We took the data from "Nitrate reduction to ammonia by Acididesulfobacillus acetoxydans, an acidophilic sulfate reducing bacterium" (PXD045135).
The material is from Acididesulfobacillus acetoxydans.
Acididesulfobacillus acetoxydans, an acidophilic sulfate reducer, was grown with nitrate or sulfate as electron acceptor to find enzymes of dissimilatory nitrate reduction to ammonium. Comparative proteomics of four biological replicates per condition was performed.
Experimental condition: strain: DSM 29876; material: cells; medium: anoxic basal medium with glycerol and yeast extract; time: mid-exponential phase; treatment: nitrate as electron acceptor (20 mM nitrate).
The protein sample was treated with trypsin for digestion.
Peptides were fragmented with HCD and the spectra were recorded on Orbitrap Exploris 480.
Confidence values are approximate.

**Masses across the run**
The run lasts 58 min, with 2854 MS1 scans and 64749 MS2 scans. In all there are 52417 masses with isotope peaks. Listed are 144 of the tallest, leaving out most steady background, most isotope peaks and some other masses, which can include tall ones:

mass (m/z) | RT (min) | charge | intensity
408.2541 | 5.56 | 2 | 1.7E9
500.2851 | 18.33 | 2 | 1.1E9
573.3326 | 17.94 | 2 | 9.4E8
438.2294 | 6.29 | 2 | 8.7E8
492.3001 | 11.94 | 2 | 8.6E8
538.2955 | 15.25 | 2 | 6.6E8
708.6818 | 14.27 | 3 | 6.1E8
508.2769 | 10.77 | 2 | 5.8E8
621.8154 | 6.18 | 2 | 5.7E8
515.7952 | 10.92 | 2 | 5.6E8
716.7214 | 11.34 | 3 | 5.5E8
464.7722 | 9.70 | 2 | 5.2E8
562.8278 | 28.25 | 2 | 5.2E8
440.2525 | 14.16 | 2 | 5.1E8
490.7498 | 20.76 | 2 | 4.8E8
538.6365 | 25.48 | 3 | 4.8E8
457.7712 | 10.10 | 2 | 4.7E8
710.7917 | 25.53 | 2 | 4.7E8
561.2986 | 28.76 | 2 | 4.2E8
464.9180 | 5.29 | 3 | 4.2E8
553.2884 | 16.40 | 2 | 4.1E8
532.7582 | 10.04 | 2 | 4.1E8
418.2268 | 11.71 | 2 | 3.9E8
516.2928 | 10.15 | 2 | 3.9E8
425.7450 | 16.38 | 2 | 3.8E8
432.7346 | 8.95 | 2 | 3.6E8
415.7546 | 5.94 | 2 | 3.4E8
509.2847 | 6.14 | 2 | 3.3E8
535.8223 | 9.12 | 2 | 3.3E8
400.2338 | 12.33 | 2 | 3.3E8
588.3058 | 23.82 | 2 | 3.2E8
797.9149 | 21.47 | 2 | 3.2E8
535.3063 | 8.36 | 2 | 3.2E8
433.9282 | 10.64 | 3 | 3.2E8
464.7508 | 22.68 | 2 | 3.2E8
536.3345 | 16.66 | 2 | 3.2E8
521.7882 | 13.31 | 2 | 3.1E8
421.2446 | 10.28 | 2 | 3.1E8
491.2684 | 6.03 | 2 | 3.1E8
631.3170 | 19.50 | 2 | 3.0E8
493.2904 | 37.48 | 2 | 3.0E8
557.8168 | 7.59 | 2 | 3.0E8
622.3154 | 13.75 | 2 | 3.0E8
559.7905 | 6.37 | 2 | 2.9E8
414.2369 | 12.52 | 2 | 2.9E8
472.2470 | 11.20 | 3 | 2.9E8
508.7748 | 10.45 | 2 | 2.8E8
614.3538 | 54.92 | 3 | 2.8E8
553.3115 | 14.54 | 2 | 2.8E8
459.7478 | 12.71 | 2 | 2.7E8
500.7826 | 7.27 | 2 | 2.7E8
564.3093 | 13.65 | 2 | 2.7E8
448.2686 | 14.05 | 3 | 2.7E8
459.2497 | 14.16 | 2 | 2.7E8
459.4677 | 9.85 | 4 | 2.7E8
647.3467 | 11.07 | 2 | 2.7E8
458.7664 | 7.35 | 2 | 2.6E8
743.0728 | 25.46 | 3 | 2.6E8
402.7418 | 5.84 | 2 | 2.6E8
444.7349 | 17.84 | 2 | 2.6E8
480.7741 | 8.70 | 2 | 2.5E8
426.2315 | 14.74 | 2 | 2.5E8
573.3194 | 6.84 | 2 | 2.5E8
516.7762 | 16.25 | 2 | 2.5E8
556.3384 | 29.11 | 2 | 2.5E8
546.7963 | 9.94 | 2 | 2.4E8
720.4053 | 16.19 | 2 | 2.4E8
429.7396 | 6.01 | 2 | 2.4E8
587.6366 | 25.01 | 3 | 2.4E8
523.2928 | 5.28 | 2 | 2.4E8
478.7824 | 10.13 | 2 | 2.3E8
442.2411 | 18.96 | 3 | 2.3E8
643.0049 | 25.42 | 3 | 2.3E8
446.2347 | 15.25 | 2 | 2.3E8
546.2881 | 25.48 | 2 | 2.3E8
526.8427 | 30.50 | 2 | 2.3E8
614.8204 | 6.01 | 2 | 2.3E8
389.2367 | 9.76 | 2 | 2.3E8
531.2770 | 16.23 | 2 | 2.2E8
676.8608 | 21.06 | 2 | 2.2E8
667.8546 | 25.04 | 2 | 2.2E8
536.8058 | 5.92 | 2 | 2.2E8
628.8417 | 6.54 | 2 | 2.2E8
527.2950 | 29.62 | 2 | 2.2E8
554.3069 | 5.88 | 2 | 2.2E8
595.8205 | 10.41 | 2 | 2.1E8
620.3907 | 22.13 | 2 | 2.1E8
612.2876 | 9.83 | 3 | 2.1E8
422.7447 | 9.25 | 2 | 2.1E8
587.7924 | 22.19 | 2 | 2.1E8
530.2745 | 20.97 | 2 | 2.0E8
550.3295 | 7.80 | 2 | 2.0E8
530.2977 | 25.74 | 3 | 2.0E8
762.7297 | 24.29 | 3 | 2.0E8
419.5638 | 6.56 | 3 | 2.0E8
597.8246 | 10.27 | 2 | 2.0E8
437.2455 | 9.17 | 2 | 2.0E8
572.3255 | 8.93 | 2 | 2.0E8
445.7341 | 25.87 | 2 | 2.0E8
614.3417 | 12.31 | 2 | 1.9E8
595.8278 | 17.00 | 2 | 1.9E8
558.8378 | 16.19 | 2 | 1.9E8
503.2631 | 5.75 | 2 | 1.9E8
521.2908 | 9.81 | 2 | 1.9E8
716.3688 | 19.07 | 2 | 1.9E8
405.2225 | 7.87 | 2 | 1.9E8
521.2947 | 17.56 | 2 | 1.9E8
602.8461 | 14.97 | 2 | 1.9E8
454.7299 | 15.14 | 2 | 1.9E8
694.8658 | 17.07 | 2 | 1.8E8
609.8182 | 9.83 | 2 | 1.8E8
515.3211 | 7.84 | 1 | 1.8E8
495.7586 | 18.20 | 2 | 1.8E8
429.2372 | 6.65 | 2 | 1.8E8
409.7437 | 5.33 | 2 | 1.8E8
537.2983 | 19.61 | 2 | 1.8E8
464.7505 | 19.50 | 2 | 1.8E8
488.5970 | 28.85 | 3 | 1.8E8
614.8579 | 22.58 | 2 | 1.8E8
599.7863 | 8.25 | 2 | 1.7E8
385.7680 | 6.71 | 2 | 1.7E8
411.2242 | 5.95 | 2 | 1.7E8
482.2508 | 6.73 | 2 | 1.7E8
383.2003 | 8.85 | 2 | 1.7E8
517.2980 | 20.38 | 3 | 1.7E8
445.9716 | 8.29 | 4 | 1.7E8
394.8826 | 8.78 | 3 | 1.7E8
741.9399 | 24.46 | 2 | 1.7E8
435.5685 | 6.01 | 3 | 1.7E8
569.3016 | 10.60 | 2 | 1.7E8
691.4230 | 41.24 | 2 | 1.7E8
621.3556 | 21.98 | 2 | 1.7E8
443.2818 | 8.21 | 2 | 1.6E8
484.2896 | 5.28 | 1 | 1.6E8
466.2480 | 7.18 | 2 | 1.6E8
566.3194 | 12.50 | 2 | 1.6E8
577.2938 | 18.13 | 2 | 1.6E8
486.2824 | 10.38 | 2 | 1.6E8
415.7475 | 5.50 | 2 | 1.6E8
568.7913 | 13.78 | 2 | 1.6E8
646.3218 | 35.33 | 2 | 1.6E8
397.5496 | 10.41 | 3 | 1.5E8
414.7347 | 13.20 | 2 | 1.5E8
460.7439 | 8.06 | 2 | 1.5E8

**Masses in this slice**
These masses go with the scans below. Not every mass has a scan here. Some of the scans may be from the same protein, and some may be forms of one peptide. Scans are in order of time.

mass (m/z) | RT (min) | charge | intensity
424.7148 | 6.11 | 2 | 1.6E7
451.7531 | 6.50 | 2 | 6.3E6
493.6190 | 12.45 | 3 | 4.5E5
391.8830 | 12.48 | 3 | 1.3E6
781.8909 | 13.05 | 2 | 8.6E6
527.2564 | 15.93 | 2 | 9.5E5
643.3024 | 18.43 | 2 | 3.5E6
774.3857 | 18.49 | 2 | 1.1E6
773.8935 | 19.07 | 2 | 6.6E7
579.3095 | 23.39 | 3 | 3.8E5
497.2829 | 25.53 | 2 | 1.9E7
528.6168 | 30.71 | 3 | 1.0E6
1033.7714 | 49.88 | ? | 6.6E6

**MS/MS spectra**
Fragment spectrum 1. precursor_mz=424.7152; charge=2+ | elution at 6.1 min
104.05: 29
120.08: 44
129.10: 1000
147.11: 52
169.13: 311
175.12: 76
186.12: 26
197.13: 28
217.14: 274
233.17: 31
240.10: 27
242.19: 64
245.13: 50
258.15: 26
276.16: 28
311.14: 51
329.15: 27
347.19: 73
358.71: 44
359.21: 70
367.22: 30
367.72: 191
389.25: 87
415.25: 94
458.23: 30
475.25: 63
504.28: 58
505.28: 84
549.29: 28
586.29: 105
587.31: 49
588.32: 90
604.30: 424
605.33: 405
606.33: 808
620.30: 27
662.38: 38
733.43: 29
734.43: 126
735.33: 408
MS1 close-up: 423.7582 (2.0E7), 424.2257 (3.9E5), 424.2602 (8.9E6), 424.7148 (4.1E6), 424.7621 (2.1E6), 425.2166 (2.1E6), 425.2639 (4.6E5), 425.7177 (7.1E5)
Assignment: LMEQAEK, 0.99
Source protein: Acetyl-coenzyme A carboxylase carboxyl transferase subunit alpha (accA, A0A8S0W915)
Annotation: 147.11 is y1 | 276.16 is y2 | 347.19 is y3 | 475.25 is y4 | 604.30 is y5 | 735.33 is y6 | 245.13 is b2 | 129.10 is y1-18 | 258.15 is y2-18 | 586.29 is y5-18 | 217.14 is a2 | 311.14 is int(EQA-18) | 329.15 is int(EQA) | 104.05 is imm. M
Probable co-eluting peptide: LKTDTLR, 2+, precursor 423.76. Ions: 175.12 is y1 | 242.19 is b2 | 389.25 is y3 | 504.28 is y4 | 605.33 is y5 | 733.43 is y6

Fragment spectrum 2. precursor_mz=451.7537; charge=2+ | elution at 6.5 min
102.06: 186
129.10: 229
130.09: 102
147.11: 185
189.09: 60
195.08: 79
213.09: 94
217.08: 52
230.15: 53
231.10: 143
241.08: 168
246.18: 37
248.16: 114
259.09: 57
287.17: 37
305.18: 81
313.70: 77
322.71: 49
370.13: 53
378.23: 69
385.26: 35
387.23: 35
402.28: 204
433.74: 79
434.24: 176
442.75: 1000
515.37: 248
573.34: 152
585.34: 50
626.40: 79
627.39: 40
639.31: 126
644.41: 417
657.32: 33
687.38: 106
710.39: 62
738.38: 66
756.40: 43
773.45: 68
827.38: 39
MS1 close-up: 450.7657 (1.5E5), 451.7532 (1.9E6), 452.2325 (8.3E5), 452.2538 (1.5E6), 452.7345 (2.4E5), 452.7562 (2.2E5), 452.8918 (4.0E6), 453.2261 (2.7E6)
Assignment: EEEIRVK, 0.99
Source protein: Asp23 family, cell envelope-related function (DEACI_2502, A0A8S0X617)
Annotation: 147.11 is y1 | 246.18 is y2 | 402.28 is y3 | 515.37 is y4 | 644.41 is y5 | 322.71 is y5(2+) | 773.45 is y6 | 387.23 is y6(2+) | 259.09 is b2 | 657.32 is b5 | 756.40 is b6 | 129.10 is y1-18 | 130.09 is y1-17 | 385.26 is y3-17 | 626.40 is y5-18 | 627.39 is y5-17 | 313.70 is y5-18(2+) | 378.23 is y6-18(2+) | 241.08 is b2-18 | 370.13 is b3-18 | 639.31 is b5-18 | 738.38 is b6-18 | 102.06 is a1 | 231.10 is a2 | 442.75 is precursor-18(2+)

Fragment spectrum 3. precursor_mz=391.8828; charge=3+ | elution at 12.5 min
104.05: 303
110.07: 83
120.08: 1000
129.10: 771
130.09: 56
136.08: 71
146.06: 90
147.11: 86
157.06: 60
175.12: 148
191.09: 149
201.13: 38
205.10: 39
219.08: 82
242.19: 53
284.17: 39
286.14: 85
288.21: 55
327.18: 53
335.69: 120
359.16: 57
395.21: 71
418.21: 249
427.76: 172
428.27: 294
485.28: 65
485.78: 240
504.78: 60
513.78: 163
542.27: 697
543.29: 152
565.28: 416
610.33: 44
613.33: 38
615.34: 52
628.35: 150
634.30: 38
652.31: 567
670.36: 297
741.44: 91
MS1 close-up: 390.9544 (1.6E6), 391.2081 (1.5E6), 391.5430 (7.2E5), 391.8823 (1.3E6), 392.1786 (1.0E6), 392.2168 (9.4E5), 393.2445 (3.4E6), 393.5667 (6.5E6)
Assignment: FGDLLDKTHK, 0.99
Source protein: DNA recombination RmuC (DEACI_4032, A0A8S0WA76)
Annotation: 147.11 is y1 | 284.17 is y2 | 628.35 is y5 | 741.44 is y6 | 427.76 is y7(2+) | 485.28 is y8(2+) | 513.78 is y9(2+) | 205.10 is b2 | 395.21 is b7(2+) | 129.10 is y1-18 | 130.09 is y1-17 | 610.33 is y5-18 | 504.78 is y9-18(2+) | 286.14 is int(GDL) | 110.07 is imm. H | 120.08 is imm. F

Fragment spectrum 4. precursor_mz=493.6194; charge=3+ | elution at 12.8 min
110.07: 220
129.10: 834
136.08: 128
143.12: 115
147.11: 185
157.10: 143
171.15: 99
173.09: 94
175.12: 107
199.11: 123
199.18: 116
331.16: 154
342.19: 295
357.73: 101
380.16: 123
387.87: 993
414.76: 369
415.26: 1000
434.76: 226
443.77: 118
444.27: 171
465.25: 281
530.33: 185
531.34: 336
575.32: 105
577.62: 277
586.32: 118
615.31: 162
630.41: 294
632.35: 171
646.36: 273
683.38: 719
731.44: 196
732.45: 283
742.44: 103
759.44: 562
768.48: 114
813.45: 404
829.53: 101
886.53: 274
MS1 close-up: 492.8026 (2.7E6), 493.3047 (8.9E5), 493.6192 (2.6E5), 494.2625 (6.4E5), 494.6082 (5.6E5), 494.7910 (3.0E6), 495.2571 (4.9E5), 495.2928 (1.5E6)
Assignment: LRGVEQLPPAEAAK, 0.60; or something unlisted, 0.40
Source protein: DNA recombination RmuC (DEACI_4032, A0A8S0WA76), if the peptide is right
Annotation: 147.11 is y1 | 586.32 is y6 | 683.38 is b6 | 342.19 is b6(2+) | 129.10 is y1-18

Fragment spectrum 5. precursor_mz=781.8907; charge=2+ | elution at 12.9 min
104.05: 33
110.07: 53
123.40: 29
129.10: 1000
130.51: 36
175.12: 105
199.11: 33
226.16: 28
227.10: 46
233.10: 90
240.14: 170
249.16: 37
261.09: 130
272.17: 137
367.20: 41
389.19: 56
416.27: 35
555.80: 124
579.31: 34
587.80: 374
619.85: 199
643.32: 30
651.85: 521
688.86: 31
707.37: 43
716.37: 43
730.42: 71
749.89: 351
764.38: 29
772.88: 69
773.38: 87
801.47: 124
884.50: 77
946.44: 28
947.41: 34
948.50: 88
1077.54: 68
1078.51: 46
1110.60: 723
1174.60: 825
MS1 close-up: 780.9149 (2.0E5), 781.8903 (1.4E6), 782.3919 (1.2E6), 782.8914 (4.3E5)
Assignment: MEKPEM(ox)ANSLGAIR, 0.99
Source protein: Asp23 family, cell envelope-related function (DEACI_2502, A0A8S0X617)
Annotation: 175.12 is y1 | 416.27 is y4 | 730.42 is y7 | 801.47 is y8 | 948.50 is y9 | 1077.54 is y10 | 1174.60 is y11 | 587.80 is y11(2+) | 651.85 is y12(2+) | 716.37 is y13(2+) | 261.09 is b2 | 389.19 is b3 | 947.41 is b8 | 884.50 is y9-64 | 1110.60 is y11-64 | 555.80 is y11-64(2+) | 619.85 is y12-64(2+) | 643.32 is y12-17(2+) | 707.37 is y13-18(2+) | 233.10 is a2 | 749.89 is precursor-64(2+) | 772.88 is precursor-18(2+) | 773.38 is precursor-17(2+) | 199.11 is int(PE-28) | 226.16 is int(KP) | 227.10 is int(PE) | 104.05 is imm. M

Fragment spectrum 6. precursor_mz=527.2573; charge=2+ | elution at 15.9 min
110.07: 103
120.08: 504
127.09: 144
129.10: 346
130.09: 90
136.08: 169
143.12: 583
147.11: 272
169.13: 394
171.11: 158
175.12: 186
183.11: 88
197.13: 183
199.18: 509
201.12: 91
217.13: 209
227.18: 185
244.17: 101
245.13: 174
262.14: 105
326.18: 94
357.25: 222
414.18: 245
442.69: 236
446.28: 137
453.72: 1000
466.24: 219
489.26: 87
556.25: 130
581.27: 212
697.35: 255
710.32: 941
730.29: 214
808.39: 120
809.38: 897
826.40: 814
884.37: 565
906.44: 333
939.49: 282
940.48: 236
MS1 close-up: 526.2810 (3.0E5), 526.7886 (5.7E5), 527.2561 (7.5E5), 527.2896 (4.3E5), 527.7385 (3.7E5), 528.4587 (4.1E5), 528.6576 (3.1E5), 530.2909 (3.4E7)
Assignment: FPVEDYQR, 0.99
Source protein: DNA recombination RmuC (DEACI_4032, A0A8S0WA76)
Annotation: 175.12 is y1 | 466.24 is y3 | 581.27 is y4 | 710.32 is y5 | 809.38 is y6 | 906.44 is y7 | 453.72 is y7(2+) | 245.13 is b2 | 217.13 is a2 | 169.13 is int(PV-28) | 197.13 is int(PV) | 120.08 is imm. F | 136.08 is imm. Y

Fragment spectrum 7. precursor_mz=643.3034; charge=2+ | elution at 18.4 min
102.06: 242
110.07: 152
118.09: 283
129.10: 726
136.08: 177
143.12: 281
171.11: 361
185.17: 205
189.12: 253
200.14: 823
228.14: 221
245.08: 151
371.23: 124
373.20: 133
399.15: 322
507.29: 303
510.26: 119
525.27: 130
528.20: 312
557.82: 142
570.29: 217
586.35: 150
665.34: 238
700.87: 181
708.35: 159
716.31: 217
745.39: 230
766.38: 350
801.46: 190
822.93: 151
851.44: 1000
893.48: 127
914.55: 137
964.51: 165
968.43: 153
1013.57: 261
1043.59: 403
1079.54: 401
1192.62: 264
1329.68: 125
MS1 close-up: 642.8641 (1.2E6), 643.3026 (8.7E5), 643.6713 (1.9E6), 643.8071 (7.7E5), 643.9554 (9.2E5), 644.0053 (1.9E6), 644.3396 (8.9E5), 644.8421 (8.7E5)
Assignment: VIGEGNPGEDEAV, 0.90
Source protein: DNA recombination RmuC (DEACI_4032, A0A8S0WA76)
Annotation: 118.09 is y1 | 189.12 is y2 | 716.31 is y7 | 570.29 is b6 | 968.43 is b10 | 171.11 is y2-18 | 185.17 is a2 | 102.06 is imm. E
Probable co-eluting peptide: NIGIMAHIDAGKTTTTER, 3+, precursor 643.67. Ions: 228.14 is b2 | 708.35 is y6 | 964.51 is y9 | 1079.54 is y10 | 1192.62 is y11 | 1329.68 is y12

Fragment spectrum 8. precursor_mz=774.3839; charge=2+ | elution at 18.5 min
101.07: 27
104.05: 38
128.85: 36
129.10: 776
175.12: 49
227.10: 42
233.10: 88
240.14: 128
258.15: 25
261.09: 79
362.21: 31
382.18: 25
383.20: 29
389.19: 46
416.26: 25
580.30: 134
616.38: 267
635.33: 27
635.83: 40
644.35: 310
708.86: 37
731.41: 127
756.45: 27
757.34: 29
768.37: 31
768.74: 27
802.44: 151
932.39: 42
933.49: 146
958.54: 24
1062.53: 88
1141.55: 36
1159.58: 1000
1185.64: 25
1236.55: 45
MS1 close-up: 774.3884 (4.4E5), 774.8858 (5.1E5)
Compared with scan 5, this peptide measures about 15.01 Da lighter. Recurring here: that scan's b2, b3, y1 and y4. Shifted by that mass, divided by the ion's charge: that scan's b8 to 932.39, y9 to 933.49, y10 to 1062.53, y11 to 1159.58, y11(2+) to 580.30.
Assignment: MEKPEMAN(deam)SLGAIR, 0.99
Source protein: Asp23 family, cell envelope-related function (DEACI_2502, A0A8S0X617)
Annotation: 175.12 is y1 | 416.26 is y4 | 616.38 is y6 | 731.41 is y7 | 802.44 is y8 | 933.49 is y9 | 1062.53 is y10 | 1159.58 is y11 | 580.30 is y11(2+) | 644.35 is y12(2+) | 708.86 is y13(2+) | 261.09 is b2 | 389.19 is b3 | 932.39 is b8 | 635.33 is y12-18(2+) | 635.83 is y12-17(2+) | 233.10 is a2 | 227.10 is int(PE) | 240.14 is int(EK-18) | 258.15 is int(EK) | 104.05 is imm. M

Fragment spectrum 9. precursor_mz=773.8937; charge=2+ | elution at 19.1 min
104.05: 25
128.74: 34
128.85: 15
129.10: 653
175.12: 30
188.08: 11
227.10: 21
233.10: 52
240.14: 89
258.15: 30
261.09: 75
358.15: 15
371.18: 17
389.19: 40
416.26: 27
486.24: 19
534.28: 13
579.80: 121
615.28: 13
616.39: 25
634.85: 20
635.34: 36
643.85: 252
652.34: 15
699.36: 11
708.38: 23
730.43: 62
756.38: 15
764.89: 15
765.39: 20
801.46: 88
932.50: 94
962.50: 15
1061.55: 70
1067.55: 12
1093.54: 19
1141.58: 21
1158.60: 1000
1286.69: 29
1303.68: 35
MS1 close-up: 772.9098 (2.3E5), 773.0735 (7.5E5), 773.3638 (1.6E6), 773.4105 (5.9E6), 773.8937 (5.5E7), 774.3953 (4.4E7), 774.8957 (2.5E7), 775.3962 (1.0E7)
Relative to scan 8, this peptide measures about 0.98 Da lighter. The peaks in common include scan 8's b2, b3, y1 and y4. Shifted by that mass: scan 8's y7 to 730.43, y8 to 801.46, y9 to 932.50, y10 to 1061.55, y11 to 1158.60.
Assignment: MEKPEMANSLGAIR, 0.99
Source protein: Asp23 family, cell envelope-related function (DEACI_2502, A0A8S0X617)
Annotation: 175.12 is y1 | 416.26 is y4 | 730.43 is y7 | 801.46 is y8 | 932.50 is y9 | 1061.55 is y10 | 1158.60 is y11 | 579.80 is y11(2+) | 1286.69 is y12 | 643.85 is y12(2+) | 708.38 is y13(2+) | 261.09 is b2 | 389.19 is b3 | 486.24 is b4 | 615.28 is b5 | 1141.58 is y11-17 | 634.85 is y12-18(2+) | 635.34 is y12-17(2+) | 699.36 is y13-18(2+) | 371.18 is b3-18 | 233.10 is a2 | 764.89 is precursor-18(2+) | 227.10 is int(PE) | 240.14 is int(EK-18) | 258.15 is int(EK) | 358.15 is int(PEM) | 104.05 is imm. M | 765.39 is precursor-18(2+) M+1

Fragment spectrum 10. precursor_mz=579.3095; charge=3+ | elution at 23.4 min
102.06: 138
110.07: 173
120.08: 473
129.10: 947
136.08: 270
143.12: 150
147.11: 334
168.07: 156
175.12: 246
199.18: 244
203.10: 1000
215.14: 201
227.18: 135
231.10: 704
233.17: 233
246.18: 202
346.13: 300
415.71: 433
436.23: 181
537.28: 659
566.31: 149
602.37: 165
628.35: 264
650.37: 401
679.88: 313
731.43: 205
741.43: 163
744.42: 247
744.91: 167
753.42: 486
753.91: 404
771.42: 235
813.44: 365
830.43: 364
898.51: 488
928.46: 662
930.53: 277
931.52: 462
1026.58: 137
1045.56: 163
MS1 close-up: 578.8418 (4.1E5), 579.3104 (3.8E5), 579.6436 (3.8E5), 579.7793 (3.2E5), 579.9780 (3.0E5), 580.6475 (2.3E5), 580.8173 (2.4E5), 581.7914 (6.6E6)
Against scan 3, the neutral mass is about 562.28 Da heavier. Recurring here: scan 3's y1, y5 and y6.
Assignment: TEFGKFGDLLDKTHK, 0.90
Source protein: DNA recombination RmuC (DEACI_4032, A0A8S0WA76)
Annotation: 147.11 is y1 | 628.35 is y5 | 741.43 is y6 | 1026.58 is y9 | 679.88 is y12(2+) | 753.42 is y13(2+) | 231.10 is b2 | 129.10 is y1-18 | 744.42 is y13-18(2+) | 744.91 is y13-17(2+) | 203.10 is a2 | 102.06 is imm. E | 110.07 is imm. H | 120.08 is imm. F

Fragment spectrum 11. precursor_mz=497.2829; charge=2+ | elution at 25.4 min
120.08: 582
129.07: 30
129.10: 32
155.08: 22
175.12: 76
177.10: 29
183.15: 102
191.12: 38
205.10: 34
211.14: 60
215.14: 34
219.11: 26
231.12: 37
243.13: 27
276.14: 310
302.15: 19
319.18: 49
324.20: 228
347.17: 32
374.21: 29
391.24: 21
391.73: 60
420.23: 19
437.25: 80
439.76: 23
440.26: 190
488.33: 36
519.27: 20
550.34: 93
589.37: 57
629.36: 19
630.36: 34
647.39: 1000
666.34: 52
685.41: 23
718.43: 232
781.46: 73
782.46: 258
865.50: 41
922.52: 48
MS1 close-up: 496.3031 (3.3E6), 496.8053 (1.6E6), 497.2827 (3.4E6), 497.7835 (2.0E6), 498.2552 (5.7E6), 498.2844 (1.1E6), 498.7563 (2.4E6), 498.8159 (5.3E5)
Assignment: AGFAPLYVR, 0.99
Source protein: Ferredoxin hydrogenase (DEACI_0834, A0A8S0WEJ3)
Annotation: 175.12 is y1 | 437.25 is y3 | 550.34 is y4 | 647.39 is y5 | 324.20 is y5(2+) | 718.43 is y6 | 865.50 is y7 | 922.52 is y8 | 129.07 is b2 | 276.14 is b3 | 347.17 is b4 | 420.23 is y3-17 | 630.36 is y5-17 | 319.18 is a4 | 177.10 is int(GF-28) | 183.15 is int(PL-28) | 191.12 is int(FA-28) | 205.10 is int(GF) | 211.14 is int(PL) | 219.11 is int(FA) | 374.21 is int(PLY) | 120.08 is imm. F

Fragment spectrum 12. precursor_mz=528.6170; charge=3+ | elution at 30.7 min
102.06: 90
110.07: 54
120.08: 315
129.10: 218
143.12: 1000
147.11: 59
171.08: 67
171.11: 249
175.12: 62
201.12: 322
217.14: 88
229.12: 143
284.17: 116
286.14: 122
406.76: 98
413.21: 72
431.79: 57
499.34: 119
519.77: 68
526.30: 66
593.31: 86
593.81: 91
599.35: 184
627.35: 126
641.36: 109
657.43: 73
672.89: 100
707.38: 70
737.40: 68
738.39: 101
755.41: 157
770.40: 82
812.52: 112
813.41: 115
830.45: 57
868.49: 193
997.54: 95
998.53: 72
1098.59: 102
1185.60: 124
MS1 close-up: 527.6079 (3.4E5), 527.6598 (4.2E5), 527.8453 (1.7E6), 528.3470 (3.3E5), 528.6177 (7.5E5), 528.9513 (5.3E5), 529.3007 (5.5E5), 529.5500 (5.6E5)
Assignment: GIDLSTEIQTLEHK, 0.99
Source protein: Acetyl-coenzyme A carboxylase carboxyl transferase subunit alpha (accA, A0A8S0W915)
Annotation: 147.11 is y1 | 284.17 is y2 | 413.21 is y3 | 526.30 is y4 | 627.35 is y5 | 755.41 is y6 | 868.49 is y7 | 997.54 is y8 | 1098.59 is y9 | 1185.60 is y10 | 593.31 is y10(2+) | 707.38 is y12(2+) | 171.11 is b2 | 286.14 is b3 | 129.10 is y1-18 | 737.40 is y6-18 | 738.39 is y6-17 | 143.12 is a2 | 201.12 is int(LS) | 229.12 is int(ID) | 102.06 is imm. E | 110.07 is imm. H | 593.81 is y10(2+) M+1

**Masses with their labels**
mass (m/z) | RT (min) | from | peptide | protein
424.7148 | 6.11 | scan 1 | LMEQAEK | accA
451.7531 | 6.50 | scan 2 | EEEIRVK | Asp23 family, cell envelope-related function (A0A8S0X617)
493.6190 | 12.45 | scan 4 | LRGVEQLPPAEAAK (uncertain) | DNA recombination RmuC (A0A8S0WA76), if the peptide is right
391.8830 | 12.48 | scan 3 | FGDLLDKTHK | DNA recombination RmuC (A0A8S0WA76)
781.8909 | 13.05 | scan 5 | MEKPEM(ox)ANSLGAIR | Asp23 family, cell envelope-related function (A0A8S0X617)
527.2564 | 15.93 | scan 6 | FPVEDYQR | DNA recombination RmuC (A0A8S0WA76)
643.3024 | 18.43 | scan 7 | VIGEGNPGEDEAV | DNA recombination RmuC (A0A8S0WA76)
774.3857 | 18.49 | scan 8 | MEKPEMAN(deam)SLGAIR | Asp23 family, cell envelope-related function (A0A8S0X617)
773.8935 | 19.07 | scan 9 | MEKPEMANSLGAIR | Asp23 family, cell envelope-related function (A0A8S0X617)
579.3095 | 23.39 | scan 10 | TEFGKFGDLLDKTHK | DNA recombination RmuC (A0A8S0WA76)
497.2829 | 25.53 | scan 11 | AGFAPLYVR | Ferredoxin hydrogenase (A0A8S0WEJ3)
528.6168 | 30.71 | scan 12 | GIDLSTEIQTLEHK | accA
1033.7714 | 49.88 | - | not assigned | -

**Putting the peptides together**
- Scans 1 and 12: 2 peptides of Acetyl-coenzyme A carboxylase carboxyl transferase subunit alpha (accA, A0A8S0W915). These scans cover residues 29-42 and 142-148 of its 361 residues.
- Scans 2, 5, 8 and 9: 2 peptides of Asp23 family, cell envelope-related function (DEACI_2502, A0A8S0X617). These scans cover residues 1-14 and 125-131 of its 131 residues.
- Scans 3, 6, 7 and 10: 4 peptides of DNA recombination RmuC (DEACI_4032, A0A8S0WA76). These scans cover residues 246-253, 367-381 and 418-430 of its 430 residues. Scan 4 may belong here too.